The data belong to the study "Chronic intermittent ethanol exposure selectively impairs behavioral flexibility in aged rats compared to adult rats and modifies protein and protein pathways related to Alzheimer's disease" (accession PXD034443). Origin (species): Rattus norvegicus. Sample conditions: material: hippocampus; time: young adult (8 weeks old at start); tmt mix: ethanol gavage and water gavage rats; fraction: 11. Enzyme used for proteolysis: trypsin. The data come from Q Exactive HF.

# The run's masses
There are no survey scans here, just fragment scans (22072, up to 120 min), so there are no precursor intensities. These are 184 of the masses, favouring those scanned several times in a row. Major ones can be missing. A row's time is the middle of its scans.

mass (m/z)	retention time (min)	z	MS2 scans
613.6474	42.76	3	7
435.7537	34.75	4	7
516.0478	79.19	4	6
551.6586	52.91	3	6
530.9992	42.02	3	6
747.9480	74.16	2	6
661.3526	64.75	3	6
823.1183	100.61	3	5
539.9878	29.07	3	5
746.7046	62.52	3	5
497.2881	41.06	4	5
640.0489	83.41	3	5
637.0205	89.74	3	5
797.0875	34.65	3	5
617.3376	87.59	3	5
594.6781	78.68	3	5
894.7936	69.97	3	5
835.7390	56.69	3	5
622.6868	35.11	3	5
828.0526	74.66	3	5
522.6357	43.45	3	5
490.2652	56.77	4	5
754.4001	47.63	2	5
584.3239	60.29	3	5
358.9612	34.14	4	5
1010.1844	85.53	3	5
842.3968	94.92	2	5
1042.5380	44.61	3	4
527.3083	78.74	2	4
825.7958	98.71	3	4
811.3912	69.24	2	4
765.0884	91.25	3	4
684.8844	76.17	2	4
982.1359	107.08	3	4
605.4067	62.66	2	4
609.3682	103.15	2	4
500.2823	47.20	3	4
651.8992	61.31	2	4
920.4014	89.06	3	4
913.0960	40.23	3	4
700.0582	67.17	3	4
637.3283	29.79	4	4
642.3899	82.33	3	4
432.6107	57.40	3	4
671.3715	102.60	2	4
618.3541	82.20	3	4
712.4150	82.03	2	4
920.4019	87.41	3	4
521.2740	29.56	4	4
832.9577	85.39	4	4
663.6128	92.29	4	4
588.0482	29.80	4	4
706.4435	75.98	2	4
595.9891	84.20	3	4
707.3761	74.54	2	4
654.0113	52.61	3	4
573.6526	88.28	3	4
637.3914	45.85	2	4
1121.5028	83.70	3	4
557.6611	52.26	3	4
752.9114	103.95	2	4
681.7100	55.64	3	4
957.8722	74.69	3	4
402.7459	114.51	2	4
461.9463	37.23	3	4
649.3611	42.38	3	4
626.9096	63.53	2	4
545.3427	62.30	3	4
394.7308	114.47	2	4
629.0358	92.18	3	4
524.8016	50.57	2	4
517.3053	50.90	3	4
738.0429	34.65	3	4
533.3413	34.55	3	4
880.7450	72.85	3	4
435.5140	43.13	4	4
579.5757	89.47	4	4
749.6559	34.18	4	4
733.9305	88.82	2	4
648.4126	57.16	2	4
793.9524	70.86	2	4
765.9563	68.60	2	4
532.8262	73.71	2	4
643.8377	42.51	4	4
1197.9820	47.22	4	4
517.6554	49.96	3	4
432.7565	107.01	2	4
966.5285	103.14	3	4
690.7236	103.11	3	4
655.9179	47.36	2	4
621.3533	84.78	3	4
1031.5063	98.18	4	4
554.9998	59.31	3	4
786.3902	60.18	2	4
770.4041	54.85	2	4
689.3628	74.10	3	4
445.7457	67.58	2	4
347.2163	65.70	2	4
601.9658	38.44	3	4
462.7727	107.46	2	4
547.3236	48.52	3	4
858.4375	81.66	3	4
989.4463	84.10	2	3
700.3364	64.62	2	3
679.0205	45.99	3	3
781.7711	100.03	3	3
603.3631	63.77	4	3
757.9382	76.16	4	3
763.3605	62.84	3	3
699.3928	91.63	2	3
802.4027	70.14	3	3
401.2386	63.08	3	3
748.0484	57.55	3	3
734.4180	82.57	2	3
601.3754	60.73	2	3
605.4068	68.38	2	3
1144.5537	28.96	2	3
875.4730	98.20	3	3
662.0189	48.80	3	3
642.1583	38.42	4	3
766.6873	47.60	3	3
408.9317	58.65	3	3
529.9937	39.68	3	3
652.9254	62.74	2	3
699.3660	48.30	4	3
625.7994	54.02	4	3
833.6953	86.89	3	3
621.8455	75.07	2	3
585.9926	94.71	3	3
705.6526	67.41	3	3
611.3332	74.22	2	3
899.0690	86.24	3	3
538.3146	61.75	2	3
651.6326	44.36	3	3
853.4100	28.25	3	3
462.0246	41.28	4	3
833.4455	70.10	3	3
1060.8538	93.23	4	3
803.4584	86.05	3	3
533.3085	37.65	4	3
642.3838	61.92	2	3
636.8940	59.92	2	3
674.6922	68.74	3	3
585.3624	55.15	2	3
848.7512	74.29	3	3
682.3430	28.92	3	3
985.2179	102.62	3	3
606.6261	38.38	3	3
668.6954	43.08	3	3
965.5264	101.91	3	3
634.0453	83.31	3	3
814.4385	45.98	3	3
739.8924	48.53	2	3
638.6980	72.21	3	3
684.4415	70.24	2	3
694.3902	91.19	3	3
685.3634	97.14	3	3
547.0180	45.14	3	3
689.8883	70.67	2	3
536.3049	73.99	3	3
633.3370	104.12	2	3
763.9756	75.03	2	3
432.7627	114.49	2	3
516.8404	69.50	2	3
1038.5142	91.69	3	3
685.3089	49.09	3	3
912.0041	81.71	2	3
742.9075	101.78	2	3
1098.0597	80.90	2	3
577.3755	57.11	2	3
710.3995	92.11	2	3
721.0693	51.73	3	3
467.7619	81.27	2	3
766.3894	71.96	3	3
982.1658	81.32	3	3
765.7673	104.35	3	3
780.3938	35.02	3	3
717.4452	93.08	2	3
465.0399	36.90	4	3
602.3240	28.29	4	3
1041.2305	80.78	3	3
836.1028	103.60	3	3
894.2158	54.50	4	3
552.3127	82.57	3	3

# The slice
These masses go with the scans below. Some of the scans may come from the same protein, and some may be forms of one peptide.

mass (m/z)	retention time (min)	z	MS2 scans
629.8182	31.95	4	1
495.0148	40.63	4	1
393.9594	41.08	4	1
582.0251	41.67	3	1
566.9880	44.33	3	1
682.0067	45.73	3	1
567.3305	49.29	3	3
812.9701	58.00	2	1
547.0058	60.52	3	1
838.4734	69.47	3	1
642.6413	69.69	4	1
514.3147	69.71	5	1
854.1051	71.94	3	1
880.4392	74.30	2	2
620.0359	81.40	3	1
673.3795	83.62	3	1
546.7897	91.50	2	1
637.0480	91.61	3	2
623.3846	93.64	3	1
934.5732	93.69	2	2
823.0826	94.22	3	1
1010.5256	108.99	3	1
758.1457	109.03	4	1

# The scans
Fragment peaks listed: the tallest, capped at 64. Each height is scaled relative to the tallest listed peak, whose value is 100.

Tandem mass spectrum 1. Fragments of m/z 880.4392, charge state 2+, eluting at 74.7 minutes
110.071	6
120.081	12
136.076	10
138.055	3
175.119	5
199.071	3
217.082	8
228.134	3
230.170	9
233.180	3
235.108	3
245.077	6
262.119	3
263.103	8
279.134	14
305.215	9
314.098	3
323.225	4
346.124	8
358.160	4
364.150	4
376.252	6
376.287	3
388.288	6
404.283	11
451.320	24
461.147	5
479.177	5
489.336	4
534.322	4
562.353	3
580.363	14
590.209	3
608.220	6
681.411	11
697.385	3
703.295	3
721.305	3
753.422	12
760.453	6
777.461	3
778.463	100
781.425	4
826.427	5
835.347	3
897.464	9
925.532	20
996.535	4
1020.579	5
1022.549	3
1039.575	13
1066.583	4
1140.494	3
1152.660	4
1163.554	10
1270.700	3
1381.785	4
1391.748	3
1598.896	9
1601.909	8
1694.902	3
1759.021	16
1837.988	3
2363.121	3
What each peak is: 451.320 y1, 580.363 y2, 681.411 y3, 778.463 y4, 925.532 y5, 1039.575 y6, 1152.660 y7, 263.103 b2, 364.150 b3, 479.177 b4, 608.220 b5, 721.305 b6, 835.347 b7, 562.353 y2-H2O, 760.453 y4-H2O, 1022.549 y6-NH3, 590.209 b5-H2O, 703.295 b6-H2O, 235.108 a2, 199.071 int DT-H2O, 217.082 int DT, 228.134 int LN, 245.077 int DE, 262.119 int NF, 346.124 int TDE, 358.160 int DEL, 120.081 imm. F, 305.215 tag ion
Candidate: FDTDELNFPTEK[TMTpro]
Estimated confidence: near certain
Next best: none
From: Sodium/potassium-transporting ATPase subunit alpha-2 (Atp1a2, P06686)

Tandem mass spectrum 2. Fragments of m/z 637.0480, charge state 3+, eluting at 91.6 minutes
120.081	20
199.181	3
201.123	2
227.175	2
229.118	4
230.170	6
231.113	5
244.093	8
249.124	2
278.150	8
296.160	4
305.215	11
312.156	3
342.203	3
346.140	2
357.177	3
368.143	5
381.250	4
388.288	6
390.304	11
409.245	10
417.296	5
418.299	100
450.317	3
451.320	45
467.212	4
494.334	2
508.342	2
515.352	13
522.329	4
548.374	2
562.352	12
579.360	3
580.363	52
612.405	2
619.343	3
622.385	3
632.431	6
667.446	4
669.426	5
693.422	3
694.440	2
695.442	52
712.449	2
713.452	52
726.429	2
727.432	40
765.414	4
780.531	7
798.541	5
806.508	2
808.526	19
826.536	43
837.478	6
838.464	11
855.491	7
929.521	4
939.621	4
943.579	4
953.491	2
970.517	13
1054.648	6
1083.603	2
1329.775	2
What each peak is: 451.320 y1, 580.363 y2, 727.432 y3, 855.491 y4, 970.517 y5, 1083.603 y6, 418.299 b1, 515.352 b2, 612.405 b3, 713.452 b4, 826.536 b5, 939.621 b6, 1054.648 b7, 1329.775 b9, 562.352 y2-H2O, 837.478 y4-H2O, 838.464 y4-NH3, 953.491 y5-NH3, 695.442 b4-H2O, 808.526 b5-H2O, 390.304 a1, 798.541 a5, 199.181 int LL-CO, 201.123 int LD-CO, 227.175 int LL, 229.118 int LD, 244.093 int DQ, 278.150 int PPT-H2O, 296.160 int PPT, 342.203 int LLD, 357.177 int LDQ, 409.245 int PPTL, 522.329 int PPTLL, 120.081 imm. F, 305.215 tag ion
Candidate: [TMTpro]-LPPTLLDQFEK[TMTpro]
Estimated confidence: near certain
Next best: none
From: a variant or close relative of Disks large-associated protein 3 (Dlgap3, P97838)

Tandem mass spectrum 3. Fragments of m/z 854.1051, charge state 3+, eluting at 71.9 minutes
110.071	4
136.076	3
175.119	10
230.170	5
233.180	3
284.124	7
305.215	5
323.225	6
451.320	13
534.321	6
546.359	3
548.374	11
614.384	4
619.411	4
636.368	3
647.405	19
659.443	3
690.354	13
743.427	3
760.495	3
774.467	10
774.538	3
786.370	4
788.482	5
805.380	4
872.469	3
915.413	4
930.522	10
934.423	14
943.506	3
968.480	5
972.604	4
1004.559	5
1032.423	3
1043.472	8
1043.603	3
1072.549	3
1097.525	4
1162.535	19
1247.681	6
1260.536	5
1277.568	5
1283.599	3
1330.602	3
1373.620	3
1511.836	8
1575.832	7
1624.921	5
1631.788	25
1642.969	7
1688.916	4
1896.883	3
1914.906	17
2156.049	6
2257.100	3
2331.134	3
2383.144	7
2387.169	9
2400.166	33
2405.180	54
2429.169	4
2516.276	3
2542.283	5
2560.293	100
What each peak is: none made
Candidate: unknown

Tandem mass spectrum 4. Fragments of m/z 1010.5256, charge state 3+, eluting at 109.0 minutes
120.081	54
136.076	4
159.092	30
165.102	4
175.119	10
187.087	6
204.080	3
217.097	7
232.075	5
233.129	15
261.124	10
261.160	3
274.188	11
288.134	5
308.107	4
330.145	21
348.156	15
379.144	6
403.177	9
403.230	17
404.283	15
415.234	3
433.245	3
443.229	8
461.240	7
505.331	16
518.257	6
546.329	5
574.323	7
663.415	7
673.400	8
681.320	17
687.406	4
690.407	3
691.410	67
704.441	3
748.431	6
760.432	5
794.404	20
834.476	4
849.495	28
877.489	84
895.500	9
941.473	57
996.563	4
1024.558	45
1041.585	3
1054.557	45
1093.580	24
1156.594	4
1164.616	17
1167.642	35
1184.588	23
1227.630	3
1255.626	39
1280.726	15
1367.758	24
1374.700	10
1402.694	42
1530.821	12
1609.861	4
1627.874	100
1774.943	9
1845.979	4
What each peak is: 175.119 y1, 274.188 y2, 403.230 y3, 518.257 y4, 681.320 y5, 794.404 y6, 941.473 y7, 1054.557 y8, 1167.642 y9, 1280.726 y10, 1367.758 y11, 1530.821 y12, 1627.874 y13, 1774.943 y14, 1845.979 y15, 404.283 b1, 505.331 b2, 691.410 b3, 877.489 b4, 1024.558 b5, 1184.588 b6, 1255.626 b7, 1402.694 b8, 1609.861 y13-H2O, 673.400 b3-H2O, 663.415 a3, 849.495 a4, 996.563 a5, 1156.594 a6, 1227.630 a7, 1374.700 a8, 204.080 int C[Carbamidomethyl]A-CO, 232.075 int C[Carbamidomethyl]A, 233.129 int PY-CO, 261.124 int PY, 261.160 int IF, 288.134 int TW, 308.107 int FC[Carbamidomethyl], 330.145 int PYS-H2O, 348.156 int PYS, 379.144 int FC[Carbamidomethyl]A, 461.240 int PYSL, 574.323 int PYSLL, 687.406 int PYSLLI, 120.081 imm. F, 136.076 imm. Y, 159.092 imm. W
Candidate: [TMTpro]-VTWWFC[Carbamidomethyl]AFPYSLLIFIYDEVR
Estimated confidence: near certain
Next best: none
From: Sodium/potassium-transporting ATPase subunit alpha-2 (Atp1a2, P06686)

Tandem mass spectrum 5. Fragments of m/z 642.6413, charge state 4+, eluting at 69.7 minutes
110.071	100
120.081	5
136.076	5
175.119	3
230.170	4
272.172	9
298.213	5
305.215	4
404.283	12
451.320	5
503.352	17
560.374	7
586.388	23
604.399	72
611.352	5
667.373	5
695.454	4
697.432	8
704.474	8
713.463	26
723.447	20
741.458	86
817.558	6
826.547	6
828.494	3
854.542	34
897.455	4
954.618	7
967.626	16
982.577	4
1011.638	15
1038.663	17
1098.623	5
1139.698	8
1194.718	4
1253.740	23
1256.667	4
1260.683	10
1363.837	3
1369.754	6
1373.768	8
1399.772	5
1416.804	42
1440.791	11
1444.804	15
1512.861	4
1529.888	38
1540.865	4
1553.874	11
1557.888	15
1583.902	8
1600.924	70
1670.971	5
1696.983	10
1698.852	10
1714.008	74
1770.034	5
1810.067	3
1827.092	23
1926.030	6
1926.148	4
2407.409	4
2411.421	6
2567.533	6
What each peak is: 175.119 y1, 272.172 y2, 704.474 y3, 817.558 y4, 954.618 y5, 1011.638 y6, 1139.698 y7, 1253.740 y8, 1416.804 y9, 1529.888 y10, 1600.924 y11, 1714.008 y12, 1827.092 y13, 982.577 y14 2+, 404.283 b1, 503.352 b2, 604.399 b3, 741.458 b4, 854.542 b5, 967.626 b6, 1038.663 b7, 1399.772 y9-NH3, 1512.861 y10-NH3, 1583.902 y11-NH3, 1696.983 y12-NH3, 1810.067 y13-NH3, 586.388 b3-H2O, 723.447 b4-H2O, 713.463 a4, 826.547 a5, 2567.533 precursor, 298.213 int LLA, 110.071 imm. H, 136.076 imm. Y, 305.215 tag ion
Candidate: [TMTpro]-VVTHLLALYNQGHIK[TMTpro]PR
Estimated confidence: near certain
Next best: none
From: Synaptic vesicle membrane protein VAT-1 homolog (Vat1, Q3MIE4)

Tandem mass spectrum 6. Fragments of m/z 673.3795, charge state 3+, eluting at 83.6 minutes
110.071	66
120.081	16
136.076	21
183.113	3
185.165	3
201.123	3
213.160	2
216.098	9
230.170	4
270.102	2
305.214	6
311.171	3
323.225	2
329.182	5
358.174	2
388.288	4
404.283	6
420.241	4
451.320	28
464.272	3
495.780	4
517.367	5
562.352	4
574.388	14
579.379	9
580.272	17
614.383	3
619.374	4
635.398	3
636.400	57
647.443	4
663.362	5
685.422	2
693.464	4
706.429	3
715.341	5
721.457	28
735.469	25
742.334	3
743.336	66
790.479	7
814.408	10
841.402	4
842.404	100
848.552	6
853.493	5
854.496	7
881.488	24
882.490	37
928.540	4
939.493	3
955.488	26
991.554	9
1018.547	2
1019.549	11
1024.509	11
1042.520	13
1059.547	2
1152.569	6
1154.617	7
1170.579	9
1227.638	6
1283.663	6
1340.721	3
What each peak is: 451.320 y1, 579.379 y2, 636.400 y3, 735.469 y4, 848.552 y5, 420.241 b1, 580.272 b2, 743.336 b3, 842.404 b4, 955.488 b5, 1042.520 b6, 1170.579 b7, 1283.663 b8, 562.352 y2-NH3, 619.374 y3-NH3, 1024.509 b6-H2O, 1152.569 b7-H2O, 715.341 a3, 814.408 a4, 183.113 int LS-H2O, 185.165 int VL-CO, 201.123 int LS, 213.160 int VL, 216.098 int SQ, 311.171 int LSQ-H2O, 329.182 int LSQ, 136.076 imm. Y, 305.214 tag ion
Candidate: [TMTpro]-DC[Carbamidomethyl]YVLSQLVGQK[TMTpro]
Estimated confidence: near certain
Next best: none
From: Arsenite methyltransferase (As3mt, Q8VHT6)

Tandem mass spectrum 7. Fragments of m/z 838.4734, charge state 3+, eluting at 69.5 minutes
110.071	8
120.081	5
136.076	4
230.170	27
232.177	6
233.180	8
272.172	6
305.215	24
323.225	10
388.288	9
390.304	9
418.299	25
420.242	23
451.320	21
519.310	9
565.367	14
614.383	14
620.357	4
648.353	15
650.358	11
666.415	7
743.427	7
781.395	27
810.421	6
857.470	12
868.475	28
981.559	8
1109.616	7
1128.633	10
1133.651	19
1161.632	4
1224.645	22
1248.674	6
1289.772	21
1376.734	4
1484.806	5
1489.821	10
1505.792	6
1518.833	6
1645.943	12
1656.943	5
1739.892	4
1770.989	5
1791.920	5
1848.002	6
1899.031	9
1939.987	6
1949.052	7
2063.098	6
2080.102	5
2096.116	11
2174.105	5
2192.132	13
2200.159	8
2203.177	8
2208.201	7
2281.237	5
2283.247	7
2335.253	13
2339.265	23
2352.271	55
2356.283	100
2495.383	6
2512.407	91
What each peak is: 451.320 y1, 614.383 y2, 743.427 y3, 857.470 y4, 1289.772 y5, 1645.943 y8, 1848.002 y10, 1949.052 y11, 650.358 y11 3+, 2096.116 y12, 418.299 b1, 565.367 b2, 666.415 b3, 868.475 b5, 981.559 b6, 1109.616 b7, 1224.645 b8, 1656.943 b9, 1770.989 b10, 2063.098 b12, 390.304 a1, 120.081 imm. F, 136.076 imm. Y, 305.215 tag ion
Candidate: [TMTpro]-LFTSDLQDK[TMTpro]NEYK[TMTpro]
Estimated confidence: near certain
Next best: none
From: Nucleoporin 37 (Nup37, A0A8I6GDJ4)

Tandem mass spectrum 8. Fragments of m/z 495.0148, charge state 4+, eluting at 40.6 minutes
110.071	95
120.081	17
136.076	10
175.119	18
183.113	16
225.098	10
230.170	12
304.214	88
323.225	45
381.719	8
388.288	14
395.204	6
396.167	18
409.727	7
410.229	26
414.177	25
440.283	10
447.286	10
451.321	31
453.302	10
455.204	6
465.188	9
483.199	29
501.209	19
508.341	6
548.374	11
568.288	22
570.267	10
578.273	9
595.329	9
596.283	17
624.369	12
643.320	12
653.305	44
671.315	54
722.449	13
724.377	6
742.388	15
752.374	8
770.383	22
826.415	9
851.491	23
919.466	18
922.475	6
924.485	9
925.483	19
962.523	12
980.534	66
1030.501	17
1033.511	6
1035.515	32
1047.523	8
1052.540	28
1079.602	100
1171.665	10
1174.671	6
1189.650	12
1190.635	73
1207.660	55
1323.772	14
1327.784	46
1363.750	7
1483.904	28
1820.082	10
What each peak is: 175.119 y1, 304.214 y2 2+, 722.449 y3, 851.491 y4, 980.534 y5, 1079.602 y6, 1207.660 y7, 1363.750 y9, 414.177 b3, 501.209 b4, 671.315 b6, 770.383 b7, 962.523 y5-H2O, 1189.650 y7-H2O, 1190.635 y7-NH3, 595.329 y7-H2O 2+, 396.167 b3-H2O, 483.199 b4-H2O, 596.283 b5-H2O, 653.305 b6-H2O, 752.374 b7-H2O, 643.320 a6, 742.388 a7, 225.098 int HS, 395.204 int HSIG, 110.071 imm. H, 120.081 imm. F
Candidate: EFHSIGVQVEEDK[TMTpro]R
Estimated confidence: near certain
Next best: none
From: Disks large-associated protein 3 (Dlgap3, P97838)

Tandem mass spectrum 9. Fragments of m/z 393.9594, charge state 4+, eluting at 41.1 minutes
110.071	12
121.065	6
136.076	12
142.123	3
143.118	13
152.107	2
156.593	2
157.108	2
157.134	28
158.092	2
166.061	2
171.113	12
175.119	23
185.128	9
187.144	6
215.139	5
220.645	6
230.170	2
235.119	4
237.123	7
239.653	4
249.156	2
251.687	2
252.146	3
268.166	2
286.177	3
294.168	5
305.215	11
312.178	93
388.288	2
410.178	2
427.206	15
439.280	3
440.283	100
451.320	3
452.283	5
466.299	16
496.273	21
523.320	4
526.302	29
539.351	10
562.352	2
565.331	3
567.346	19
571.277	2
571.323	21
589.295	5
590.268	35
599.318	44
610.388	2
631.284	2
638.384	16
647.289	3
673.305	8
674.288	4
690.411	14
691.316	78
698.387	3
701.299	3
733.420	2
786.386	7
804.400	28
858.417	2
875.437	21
What each peak is: 175.119 y1, 312.178 y2, 156.593 y2 2+, 427.206 y3, 590.268 y4, 691.316 y5, 804.400 y6, 875.437 y7, 599.318 b2, 698.387 b3, 157.108 y1-H2O, 158.092 y1-NH3, 294.168 y2-H2O, 410.178 y3-NH3, 673.305 y5-H2O, 674.288 y5-NH3, 786.386 y6-H2O, 858.417 y7-NH3, 571.323 a2, 143.118 int VA-CO, 157.134 int AL-CO, 171.113 int VA, 185.128 int AL, 187.144 int LT-CO, 215.139 int LT, 268.166 int ALT-H2O, 286.177 int ALT, 110.071 imm. H, 136.076 imm. Y, 305.215 tag ion
Candidate: [TMTpro]-MYVALTYDHR
Estimated confidence: near certain
Next best: none
From: Dihydrolipoyllysine-residue succinyltransferase component of 2-oxoglutarate dehydrogenase complex, mitochondrial (Dlst, Q01205)

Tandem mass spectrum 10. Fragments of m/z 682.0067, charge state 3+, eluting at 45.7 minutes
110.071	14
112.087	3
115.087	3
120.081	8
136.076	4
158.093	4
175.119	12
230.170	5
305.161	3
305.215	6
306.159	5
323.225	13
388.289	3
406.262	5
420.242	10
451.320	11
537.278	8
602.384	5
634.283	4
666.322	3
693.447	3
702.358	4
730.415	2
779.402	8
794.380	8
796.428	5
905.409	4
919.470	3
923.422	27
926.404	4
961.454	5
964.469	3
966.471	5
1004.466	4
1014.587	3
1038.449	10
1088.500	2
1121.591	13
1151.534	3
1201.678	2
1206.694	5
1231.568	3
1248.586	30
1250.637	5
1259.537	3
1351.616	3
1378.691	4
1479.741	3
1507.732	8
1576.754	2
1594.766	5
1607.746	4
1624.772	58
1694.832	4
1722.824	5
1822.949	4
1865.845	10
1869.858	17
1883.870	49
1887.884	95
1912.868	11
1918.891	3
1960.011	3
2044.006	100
What each peak is: 175.119 y1, 537.278 y4, 666.322 y5, 794.380 y6, 923.422 y7, 1038.449 y8, 1151.534 y9, 1248.586 y10, 1624.772 y13, 420.242 b1, 796.428 b4, 1121.591 b7, 1250.637 b8, 1378.691 b9, 1507.732 b10, 1594.766 b11, 1722.824 b12, 158.093 y1-NH3, 305.161 y2-NH3, 905.409 y7-H2O, 1231.568 y10-NH3, 1607.746 y13-NH3, 779.402 b4-NH3, 1576.754 b11-H2O, 1479.741 a10, 1694.832 a12, 2044.006 precursor, 112.087 imm. R-NH3, 120.081 imm. F, 136.076 imm. Y, 305.215 tag ion
Candidate: [TMTpro]-DYGRPLDEQESQFR
Estimated confidence: near certain
Next best: none
From: YLP motif-containing protein 1 (Ylpm1, A0A0G2JYQ3)

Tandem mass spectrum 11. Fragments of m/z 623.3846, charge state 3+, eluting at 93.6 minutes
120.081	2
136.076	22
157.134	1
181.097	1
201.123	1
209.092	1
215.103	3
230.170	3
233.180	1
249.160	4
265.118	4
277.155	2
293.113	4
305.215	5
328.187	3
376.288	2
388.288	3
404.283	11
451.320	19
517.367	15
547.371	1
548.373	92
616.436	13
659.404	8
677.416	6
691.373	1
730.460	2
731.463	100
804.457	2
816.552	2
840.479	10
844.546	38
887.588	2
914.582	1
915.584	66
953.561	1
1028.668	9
What each peak is: 451.320 y1, 548.373 y2, 677.416 y3, 840.479 y4, 953.561 y5, 404.283 b1, 517.367 b2, 616.436 b3, 731.463 b4, 844.546 b5, 915.584 b6, 1028.668 b7, 659.404 y3-H2O, 376.288 a1, 816.552 a5, 887.588 a6, 215.103 int VD, 249.160 int IY-CO, 265.118 int YE-CO, 277.155 int IY, 293.113 int YE, 328.187 int LVD, 136.076 imm. Y, 305.215 tag ion
Candidate: [TMTpro]-VLVDLAIYEPK[TMTpro]
Estimated confidence: near certain
Next best: none
From: Large ribosomal subunit protein bL20m (Mrpl20, A6IUS6)

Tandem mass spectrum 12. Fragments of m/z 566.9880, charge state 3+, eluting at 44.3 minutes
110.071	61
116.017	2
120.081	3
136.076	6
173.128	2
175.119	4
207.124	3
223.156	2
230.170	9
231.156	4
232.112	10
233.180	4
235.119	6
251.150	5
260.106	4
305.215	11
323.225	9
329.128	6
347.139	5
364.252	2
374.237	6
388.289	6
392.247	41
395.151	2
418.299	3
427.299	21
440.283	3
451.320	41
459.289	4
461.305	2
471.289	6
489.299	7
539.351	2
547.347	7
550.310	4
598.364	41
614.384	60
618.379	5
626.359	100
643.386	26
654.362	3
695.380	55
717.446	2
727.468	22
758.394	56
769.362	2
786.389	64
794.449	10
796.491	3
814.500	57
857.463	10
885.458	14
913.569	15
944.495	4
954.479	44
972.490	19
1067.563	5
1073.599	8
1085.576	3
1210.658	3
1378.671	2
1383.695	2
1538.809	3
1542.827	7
What each peak is: 451.320 y1, 614.384 y2, 727.468 y3, 814.500 y4, 913.569 y5, 1073.599 y6, 1210.658 y7, 654.362 y8 2+, 392.247 b1, 489.299 b2, 626.359 b3, 786.389 b4, 885.458 b5, 972.490 b6, 1085.576 b7, 796.491 y4-H2O, 471.289 b2-H2O, 954.479 b6-H2O, 1067.563 b7-H2O, 364.252 a1, 461.305 a2, 598.364 a3, 758.394 a4, 857.463 a5, 944.495 a6, 207.124 int PH-CO, 232.112 int C[Carbamidomethyl]V-CO, 235.119 int PH, 260.106 int C[Carbamidomethyl]V, 329.128 int C[Carbamidomethyl]VS-H2O, 347.139 int C[Carbamidomethyl]VS, 395.151 int PHC[Carbamidomethyl], 110.071 imm. H, 136.076 imm. Y, 305.215 tag ion
Candidate: [TMTpro]-SPHC[Carbamidomethyl]VSLYK[TMTpro]
Estimated confidence: near certain
Next best: none
From: dipeptidyl-peptidase IV (Dpp8, A6J5D8)

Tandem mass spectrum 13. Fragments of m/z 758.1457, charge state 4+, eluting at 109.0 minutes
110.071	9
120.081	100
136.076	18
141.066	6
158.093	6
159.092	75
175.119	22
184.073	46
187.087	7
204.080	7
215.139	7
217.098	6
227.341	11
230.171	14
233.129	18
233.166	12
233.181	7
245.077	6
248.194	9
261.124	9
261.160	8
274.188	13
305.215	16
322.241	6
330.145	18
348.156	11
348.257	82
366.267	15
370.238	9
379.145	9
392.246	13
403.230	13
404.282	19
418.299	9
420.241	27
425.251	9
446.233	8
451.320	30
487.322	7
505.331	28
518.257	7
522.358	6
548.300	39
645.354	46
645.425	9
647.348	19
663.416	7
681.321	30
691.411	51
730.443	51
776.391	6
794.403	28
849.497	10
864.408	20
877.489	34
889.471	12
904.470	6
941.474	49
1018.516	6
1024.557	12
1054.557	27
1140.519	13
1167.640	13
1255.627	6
Same neutral mass as scan 4, at another charge and at about the same time. Shared peaks include that scan's y2, y3, y4, y5, y6, y7, y8 and y9.
What each peak is: 175.119 y1, 274.188 y2, 403.230 y3, 518.257 y4, 681.321 y5, 794.403 y6, 941.474 y7, 1054.557 y8, 1167.640 y9, 404.282 b1, 505.331 b2, 691.411 b3, 877.489 b4, 1024.557 b5, 1255.627 b7, 158.093 y1-NH3, 776.391 y6-H2O, 487.322 b2-H2O, 663.416 a3, 849.497 a4, 233.129 int PY-CO, 233.166 int IF-CO, 245.077 int DE, 261.124 int PY, 261.160 int IF, 330.145 int PYS-H2O, 348.156 int PYS, 379.145 int FC[Carbamidomethyl]A, 120.081 imm. F, 136.076 imm. Y, 159.092 imm. W, 305.215 tag ion
Candidate: [TMTpro]-VTWWFC[Carbamidomethyl]AFPYSLLIFIYDEVR
Estimated confidence: near certain
Next best: none
From: Sodium/potassium-transporting ATPase subunit alpha-2 (Atp1a2, P06686)

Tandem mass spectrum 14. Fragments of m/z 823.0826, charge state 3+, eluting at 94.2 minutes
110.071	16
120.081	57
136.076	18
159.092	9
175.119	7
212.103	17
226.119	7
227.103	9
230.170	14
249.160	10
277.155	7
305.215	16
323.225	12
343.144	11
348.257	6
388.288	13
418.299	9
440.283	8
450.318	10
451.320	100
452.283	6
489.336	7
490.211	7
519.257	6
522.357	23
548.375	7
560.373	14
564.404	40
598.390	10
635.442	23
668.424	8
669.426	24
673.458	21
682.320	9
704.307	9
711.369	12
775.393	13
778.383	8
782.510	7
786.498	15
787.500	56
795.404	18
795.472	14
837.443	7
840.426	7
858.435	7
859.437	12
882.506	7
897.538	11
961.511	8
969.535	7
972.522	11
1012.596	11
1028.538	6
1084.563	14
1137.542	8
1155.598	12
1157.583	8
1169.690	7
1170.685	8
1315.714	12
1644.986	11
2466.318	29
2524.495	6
What each peak is: 451.320 y1, 564.404 y2, 635.442 y3, 795.472 y4, 882.506 y5, 969.535 y6, 1084.563 y7, 277.155 b2, 682.320 b6, 795.404 b7, 1137.542 b10, 778.383 b7-NH3, 249.160 a2, 343.144 int PNM, 490.211 int PNMF, 704.307 int PNMFVD, 120.081 imm. F, 136.076 imm. Y, 305.215 tag ion
Candidate: IYFGSNIPNMFVDSSC[Carbamidomethyl]ALK[TMTpro]
Estimated confidence: near certain
Next best: none
From: Erlin-1 (Erlin1, B1WBY7)

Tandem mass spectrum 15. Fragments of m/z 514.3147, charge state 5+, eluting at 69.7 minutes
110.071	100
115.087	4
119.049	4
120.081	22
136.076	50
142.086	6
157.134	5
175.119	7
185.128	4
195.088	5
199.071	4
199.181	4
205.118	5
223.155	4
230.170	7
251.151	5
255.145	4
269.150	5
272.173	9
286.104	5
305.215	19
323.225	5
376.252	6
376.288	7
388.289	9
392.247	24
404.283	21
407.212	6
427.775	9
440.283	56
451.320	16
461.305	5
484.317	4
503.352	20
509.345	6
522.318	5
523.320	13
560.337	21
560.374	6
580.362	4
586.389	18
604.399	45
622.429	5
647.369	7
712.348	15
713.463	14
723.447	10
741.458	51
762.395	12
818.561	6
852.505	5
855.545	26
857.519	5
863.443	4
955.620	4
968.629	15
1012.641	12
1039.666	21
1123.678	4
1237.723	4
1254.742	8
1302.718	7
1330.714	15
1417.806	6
The same neutral mass as scan 5, at another charge and at about the same time. The peaks in common include scan 5's b1, b2, b3, b4, y1 and y2.
What each peak is: 175.119 y1, 272.173 y2, 404.283 b1, 503.352 b2, 604.399 b3, 741.458 b4, 427.775 b5 2+, 484.317 b6 2+, 255.145 y2-NH3, 586.389 b3-H2O, 723.447 b4-H2O, 376.288 a1, 713.463 a4, 157.134 int LA-CO, 185.128 int LA, 195.088 int GH, 223.155 int HL-CO, 251.151 int HL, 110.071 imm. H, 136.076 imm. Y, 305.215 tag ion
Candidate: [TMTpro]-VVTHLLALYNQGHIK[TMTpro]PR
Estimated confidence: near certain
Next best: none
From: Synaptic vesicle membrane protein VAT-1 homolog (Vat1, Q3MIE4)

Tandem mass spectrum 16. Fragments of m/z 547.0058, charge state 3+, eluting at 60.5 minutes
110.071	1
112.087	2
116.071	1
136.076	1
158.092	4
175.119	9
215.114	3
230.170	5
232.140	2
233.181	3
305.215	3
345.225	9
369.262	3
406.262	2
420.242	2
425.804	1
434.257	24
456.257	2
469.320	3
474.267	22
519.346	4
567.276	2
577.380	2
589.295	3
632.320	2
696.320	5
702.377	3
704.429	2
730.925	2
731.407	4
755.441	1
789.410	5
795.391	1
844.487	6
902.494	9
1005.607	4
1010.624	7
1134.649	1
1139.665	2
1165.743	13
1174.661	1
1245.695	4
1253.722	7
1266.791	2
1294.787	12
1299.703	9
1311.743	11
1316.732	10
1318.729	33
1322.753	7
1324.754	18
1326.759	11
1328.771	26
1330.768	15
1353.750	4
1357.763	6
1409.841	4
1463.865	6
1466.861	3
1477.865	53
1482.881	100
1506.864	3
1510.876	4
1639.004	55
What each peak is: 175.119 y1, 232.140 y2, 345.225 y3, 474.267 y4, 589.295 y5, 702.377 y6, 789.410 y7, 902.494 y8, 369.262 b1 2+, 425.804 b2 2+, 469.320 b3 2+, 1165.743 b5, 1294.787 b6, 158.092 y1-NH3, 215.114 y2-NH3, 456.257 y4-H2O, 1266.791 a6, 1639.004 precursor, 112.087 imm. R-NH3, 305.215 tag ion
Candidate: [TMTpro]-K[TMTpro]LSLDELGR
Estimated confidence: near certain
Next best: none
From: Sodium/potassium-transporting ATPase subunit alpha-2 (Atp1a2, P06686)

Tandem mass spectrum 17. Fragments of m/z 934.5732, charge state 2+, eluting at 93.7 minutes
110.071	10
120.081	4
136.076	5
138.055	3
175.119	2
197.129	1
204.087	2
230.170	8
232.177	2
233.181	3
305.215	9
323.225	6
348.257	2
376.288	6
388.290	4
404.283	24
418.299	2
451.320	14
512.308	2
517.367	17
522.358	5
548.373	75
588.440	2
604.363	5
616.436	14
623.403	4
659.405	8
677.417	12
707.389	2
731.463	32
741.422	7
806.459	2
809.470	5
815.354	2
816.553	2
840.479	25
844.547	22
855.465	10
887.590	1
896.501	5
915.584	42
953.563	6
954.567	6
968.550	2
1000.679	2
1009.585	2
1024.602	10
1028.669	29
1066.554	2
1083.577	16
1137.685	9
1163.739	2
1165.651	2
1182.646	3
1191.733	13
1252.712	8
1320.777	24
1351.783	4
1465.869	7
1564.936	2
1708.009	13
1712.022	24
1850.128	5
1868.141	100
The same neutral mass as scan 11, in a different charge state and at about the same time. Shared peaks include scan 11's b5, b6, b7, y1, y2, y3, y4 and y5.
What each peak is: 451.320 y1, 548.373 y2, 677.417 y3, 840.479 y4, 953.563 y5, 1024.602 y6, 1137.685 y7, 1252.712 y8, 1351.783 y9, 404.283 b1, 517.367 b2, 616.436 b3, 731.463 b4, 844.547 b5, 915.584 b6, 1028.669 b7, 1191.733 b8, 1320.777 b9, 659.405 y3-H2O, 376.288 a1, 588.440 a3, 816.553 a5, 887.590 a6, 1000.679 a7, 1163.739 a8, 1868.141 precursor, 136.076 imm. Y, 305.215 tag ion, 954.567 y5 iso1
Candidate: [TMTpro]-VLVDLAIYEPK[TMTpro]
Estimated confidence: near certain
Next best: none
From: Large ribosomal subunit protein bL20m (Mrpl20, A6IUS6)

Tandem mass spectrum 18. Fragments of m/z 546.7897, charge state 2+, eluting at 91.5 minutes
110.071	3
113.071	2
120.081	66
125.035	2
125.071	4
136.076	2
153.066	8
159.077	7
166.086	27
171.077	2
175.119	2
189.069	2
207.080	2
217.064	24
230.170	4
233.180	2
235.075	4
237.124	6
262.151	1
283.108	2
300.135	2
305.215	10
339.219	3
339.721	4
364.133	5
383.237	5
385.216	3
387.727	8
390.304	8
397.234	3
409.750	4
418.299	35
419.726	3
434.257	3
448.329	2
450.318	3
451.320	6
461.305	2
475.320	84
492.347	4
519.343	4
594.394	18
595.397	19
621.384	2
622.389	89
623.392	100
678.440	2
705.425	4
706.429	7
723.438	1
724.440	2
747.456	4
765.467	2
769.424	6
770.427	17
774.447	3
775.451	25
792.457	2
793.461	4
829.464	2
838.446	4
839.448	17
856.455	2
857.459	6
What each peak is: 166.086 y1, 237.124 y2, 418.299 b1, 475.320 b2, 622.389 b3, 769.424 b4, 856.455 b5, 705.425 b4-CH4SO, 792.457 b5-CH4SO, 838.446 b5-H2O, 390.304 a1, 594.394 a3, 159.077 int SA, 207.080 int M[Oxidation]S-CO, 217.064 int M[Oxidation]S-H2O, 235.075 int M[Oxidation]S, 120.081 imm. F, 305.215 tag ion
Candidate: [TMTpro]-LGFM[Oxidation]SAF
Estimated confidence: near certain
Next best: none
From: Dihydrolipoyllysine-residue succinyltransferase component of 2-oxoglutarate dehydrogenase complex, mitochondrial (Dlst, Q01205)

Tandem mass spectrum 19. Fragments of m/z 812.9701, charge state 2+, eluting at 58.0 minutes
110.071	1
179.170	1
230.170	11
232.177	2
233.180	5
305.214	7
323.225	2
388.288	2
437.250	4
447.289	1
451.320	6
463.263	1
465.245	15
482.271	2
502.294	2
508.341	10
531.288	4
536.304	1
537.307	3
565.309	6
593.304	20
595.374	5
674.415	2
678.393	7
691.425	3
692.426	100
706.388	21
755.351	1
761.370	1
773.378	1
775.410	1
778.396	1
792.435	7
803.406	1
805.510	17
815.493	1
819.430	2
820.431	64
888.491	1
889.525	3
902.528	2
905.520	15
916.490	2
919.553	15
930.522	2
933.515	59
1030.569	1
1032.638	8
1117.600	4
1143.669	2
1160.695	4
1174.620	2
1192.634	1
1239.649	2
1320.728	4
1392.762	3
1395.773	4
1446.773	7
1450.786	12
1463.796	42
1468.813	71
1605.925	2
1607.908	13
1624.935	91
What each peak is: 451.320 y1, 508.341 y2, 595.374 y3, 692.426 y4, 805.510 y5, 919.553 y6, 1032.638 y7, 1160.695 y8, 465.245 b1, 593.304 b2, 706.388 b3, 820.431 b4, 933.515 b5, 1030.569 b6, 1117.600 b7, 1174.620 b8, 674.415 y4-H2O, 902.528 y6-NH3, 1143.669 y8-NH3, 803.406 b4-NH3, 916.490 b5-NH3, 437.250 a1, 565.309 a2, 678.393 a3, 792.435 a4, 905.520 a5, 1624.935 precursor, 305.214 tag ion
Candidate: [TMTpro]-C[Carbamidomethyl]QLNLPSGK[TMTpro]
Estimated confidence: near certain
Next best: none
From: Sodium/potassium-transporting ATPase subunit alpha-2 (Atp1a2, P06686)

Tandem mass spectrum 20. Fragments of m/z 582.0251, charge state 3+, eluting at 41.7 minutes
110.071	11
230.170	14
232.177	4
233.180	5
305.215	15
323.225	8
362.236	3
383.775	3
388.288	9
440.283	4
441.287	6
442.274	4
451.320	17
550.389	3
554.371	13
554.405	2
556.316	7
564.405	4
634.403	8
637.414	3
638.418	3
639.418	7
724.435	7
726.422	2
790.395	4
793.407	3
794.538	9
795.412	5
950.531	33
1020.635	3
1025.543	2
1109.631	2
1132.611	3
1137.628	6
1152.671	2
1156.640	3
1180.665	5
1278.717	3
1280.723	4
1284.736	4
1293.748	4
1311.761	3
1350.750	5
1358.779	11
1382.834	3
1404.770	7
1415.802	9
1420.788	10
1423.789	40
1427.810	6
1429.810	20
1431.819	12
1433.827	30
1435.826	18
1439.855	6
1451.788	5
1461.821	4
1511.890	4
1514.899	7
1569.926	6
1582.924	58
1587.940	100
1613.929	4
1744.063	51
What each peak is: 451.320 y1, 564.405 y2, 724.435 y3, 950.531 y5, 1382.834 y6, 362.236 b1, 794.538 b2, 1020.635 b4, 1180.665 b5, 1293.748 b6, 1152.671 a5, 1744.063 precursor, 305.215 tag ion
Candidate: [TMTpro]-GK[TMTpro]PEC[Carbamidomethyl]LK[TMTpro]
Estimated confidence: likely
Next best: none
From: Arf-GAP with SH3 domain, ANK repeat and PH domain-containing protein 1 (Asap1, Q1AAU6), if the peptide is right

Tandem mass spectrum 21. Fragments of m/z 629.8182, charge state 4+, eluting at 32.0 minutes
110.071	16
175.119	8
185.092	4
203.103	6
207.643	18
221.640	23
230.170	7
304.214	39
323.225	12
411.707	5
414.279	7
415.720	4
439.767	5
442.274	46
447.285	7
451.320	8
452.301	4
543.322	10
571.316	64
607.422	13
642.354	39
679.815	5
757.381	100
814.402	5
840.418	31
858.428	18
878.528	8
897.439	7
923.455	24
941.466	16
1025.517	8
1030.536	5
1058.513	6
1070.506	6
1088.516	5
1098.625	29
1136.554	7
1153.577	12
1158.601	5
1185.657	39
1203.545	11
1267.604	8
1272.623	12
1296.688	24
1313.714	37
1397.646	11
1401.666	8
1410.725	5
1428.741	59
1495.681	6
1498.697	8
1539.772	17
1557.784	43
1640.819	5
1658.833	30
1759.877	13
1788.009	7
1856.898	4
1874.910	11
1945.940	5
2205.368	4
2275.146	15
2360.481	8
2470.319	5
What each peak is: 175.119 y1, 607.422 y2, 304.214 y2 2+, 1098.625 y7, 1185.657 y8, 1313.714 y9, 1428.741 y10, 1557.784 y11, 1658.833 y12, 1759.877 y13, 1874.910 y14, 1945.940 y15, 442.274 b1, 221.640 b1 2+, 571.316 b2, 642.354 b3, 757.381 b4, 858.428 b5, 1088.516 b7, 1203.545 b8, 1296.688 y9-NH3, 1410.725 y10-H2O, 1539.772 y11-H2O, 1640.819 y12-H2O, 1856.898 y14-H2O, 840.418 b5-H2O, 941.466 b6-H2O, 1070.506 b7-H2O, 414.279 a1, 543.322 a2, 185.092 int TT-H2O, 203.103 int TT, 110.071 imm. H
Candidate: [TMTpro]-HEADTTEDQSGATFDK[TMTpro]R
Estimated confidence: near certain
Next best: none
From: Sodium/potassium-transporting ATPase subunit alpha-2 (Atp1a2, P06686)

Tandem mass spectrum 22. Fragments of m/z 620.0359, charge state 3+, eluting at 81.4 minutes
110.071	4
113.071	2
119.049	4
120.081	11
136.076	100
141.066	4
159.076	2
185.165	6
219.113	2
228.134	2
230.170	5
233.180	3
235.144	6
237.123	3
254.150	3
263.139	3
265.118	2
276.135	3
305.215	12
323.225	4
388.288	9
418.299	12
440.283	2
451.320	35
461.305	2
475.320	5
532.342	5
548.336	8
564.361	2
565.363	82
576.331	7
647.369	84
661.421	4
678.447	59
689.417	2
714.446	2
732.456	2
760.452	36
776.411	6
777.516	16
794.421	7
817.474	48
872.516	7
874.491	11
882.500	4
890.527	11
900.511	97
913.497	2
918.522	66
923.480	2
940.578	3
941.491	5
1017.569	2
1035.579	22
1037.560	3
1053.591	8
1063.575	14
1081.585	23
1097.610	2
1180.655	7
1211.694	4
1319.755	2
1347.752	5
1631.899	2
What each peak is: 451.320 y1, 565.363 y2, 678.447 y3, 777.516 y4, 940.578 y5, 418.299 b1, 475.320 b2, 532.342 b3, 647.369 b4, 760.452 b5, 817.474 b6, 918.522 b7, 1081.585 b8, 1180.655 b9, 548.336 y2-NH3, 661.421 y3-NH3, 900.511 b7-H2O, 1063.575 b8-H2O, 732.456 a5, 890.527 a7, 1053.591 a8, 141.066 int GT-H2O, 159.076 int GT, 228.134 int IN, 235.144 int YV-CO, 237.123 int TY-CO, 263.139 int YV, 265.118 int TY, 136.076 imm. Y, 305.215 tag ion
Candidate: [TMTpro]-LGGDLGTYVINK[TMTpro]
Estimated confidence: near certain
Next best: none
From: Frataxin, mitochondrial (Fxn, D3ZYW7)

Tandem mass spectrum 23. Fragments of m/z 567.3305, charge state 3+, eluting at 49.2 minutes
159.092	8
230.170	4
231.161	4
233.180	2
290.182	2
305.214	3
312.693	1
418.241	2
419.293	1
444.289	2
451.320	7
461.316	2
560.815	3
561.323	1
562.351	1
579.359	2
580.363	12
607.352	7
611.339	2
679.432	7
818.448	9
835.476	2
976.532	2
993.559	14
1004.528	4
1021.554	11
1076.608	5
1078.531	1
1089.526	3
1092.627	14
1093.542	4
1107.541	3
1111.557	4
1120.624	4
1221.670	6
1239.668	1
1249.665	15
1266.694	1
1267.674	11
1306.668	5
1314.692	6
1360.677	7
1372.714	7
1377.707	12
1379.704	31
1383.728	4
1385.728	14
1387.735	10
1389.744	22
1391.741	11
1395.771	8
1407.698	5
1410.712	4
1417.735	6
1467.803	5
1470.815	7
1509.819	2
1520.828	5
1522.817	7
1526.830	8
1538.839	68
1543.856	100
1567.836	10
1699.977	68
What each peak is: 451.320 y1, 580.363 y2, 679.432 y3, 1076.608 y7, 1239.668 y8, 461.316 b1, 231.161 b1 2+, 312.693 b2 2+, 835.476 b5, 418.241 b5 2+, 1021.554 b6, 1120.624 b7, 560.815 b7 2+, 1249.665 b8, 562.351 y2-H2O, 1221.670 y8-H2O, 611.339 y8-H2O 2+, 607.352 b2-NH3, 818.448 b5-NH3, 1004.528 b6-NH3, 993.559 a6, 1092.627 a7, 561.323 precursor-H2O 3+, 1699.977 precursor, 159.092 imm. W, 305.214 tag ion
Candidate: [TMTpro]-RYPGGWVEK[TMTpro]
Estimated confidence: near certain
Next best: none
From: Sodium/potassium-transporting ATPase subunit alpha-2 (Atp1a2, P06686)

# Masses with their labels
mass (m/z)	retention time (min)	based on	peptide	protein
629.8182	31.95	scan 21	[TMTpro]-HEADTTEDQSGATFDK[TMTpro]R	Atp1a2
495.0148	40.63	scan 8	EFHSIGVQVEEDK[TMTpro]R	Dlgap3
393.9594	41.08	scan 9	[TMTpro]-MYVALTYDHR	Dlst
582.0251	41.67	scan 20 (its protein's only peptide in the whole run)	[TMTpro]-GK[TMTpro]PEC[Carbamidomethyl]LK[TMTpro] (uncertain)	Asap1, if the peptide is right (rests on one peptide)
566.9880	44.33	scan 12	[TMTpro]-SPHC[Carbamidomethyl]VSLYK[TMTpro]	Dpp8
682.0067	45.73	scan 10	[TMTpro]-DYGRPLDEQESQFR	Ylpm1
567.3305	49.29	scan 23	[TMTpro]-RYPGGWVEK[TMTpro]	Atp1a2
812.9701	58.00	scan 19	[TMTpro]-C[Carbamidomethyl]QLNLPSGK[TMTpro]	Atp1a2
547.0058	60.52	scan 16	[TMTpro]-K[TMTpro]LSLDELGR	Atp1a2
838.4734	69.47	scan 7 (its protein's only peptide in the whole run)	[TMTpro]-LFTSDLQDK[TMTpro]NEYK[TMTpro]	Nup37 (rests on one peptide)
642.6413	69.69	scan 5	[TMTpro]-VVTHLLALYNQGHIK[TMTpro]PR	Vat1
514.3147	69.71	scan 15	[TMTpro]-VVTHLLALYNQGHIK[TMTpro]PR	Vat1
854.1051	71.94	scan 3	unassigned	-
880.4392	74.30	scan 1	FDTDELNFPTEK[TMTpro]	Atp1a2
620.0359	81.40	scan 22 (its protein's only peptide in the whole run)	[TMTpro]-LGGDLGTYVINK[TMTpro]	Fxn (rests on one peptide)
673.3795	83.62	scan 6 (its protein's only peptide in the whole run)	[TMTpro]-DC[Carbamidomethyl]YVLSQLVGQK[TMTpro]	As3mt (rests on one peptide)
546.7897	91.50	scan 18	[TMTpro]-LGFM[Oxidation]SAF	Dlst
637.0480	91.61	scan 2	[TMTpro]-LPPTLLDQFEK[TMTpro]	a variant or close relative of Dlgap3
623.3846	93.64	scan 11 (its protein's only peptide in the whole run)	[TMTpro]-VLVDLAIYEPK[TMTpro]	Mrpl20 (rests on one peptide)
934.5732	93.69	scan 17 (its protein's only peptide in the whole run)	[TMTpro]-VLVDLAIYEPK[TMTpro]	Mrpl20 (rests on one peptide)
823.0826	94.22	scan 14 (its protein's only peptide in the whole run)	IYFGSNIPNMFVDSSC[Carbamidomethyl]ALK[TMTpro]	Erlin1 (rests on one peptide)
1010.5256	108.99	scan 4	[TMTpro]-VTWWFC[Carbamidomethyl]AFPYSLLIFIYDEVR	Atp1a2
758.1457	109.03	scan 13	[TMTpro]-VTWWFC[Carbamidomethyl]AFPYSLLIFIYDEVR	Atp1a2

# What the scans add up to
- Scans 1, 4, 13, 16, 19, 21 and 23: 6 peptides of Sodium/potassium-transporting ATPase subunit alpha-2 (Atp1a2, P06686). These scans cover residues 43-51, 396-412, 553-561, 568-579, 982-1002 and 1008-1016 of its 1020 residues.
- Scans 2 and 8: 2 peptides of Disks large-associated protein 3 (Dlgap3, P97838) or of its close relatives.
- Scans 9 and 18: 2 peptides of Dihydrolipoyllysine-residue succinyltransferase component of 2-oxoglutarate dehydrogenase complex, mitochondrial (Dlst, Q01205). These scans cover residues 279-285 and 417-426 of its 454 residues.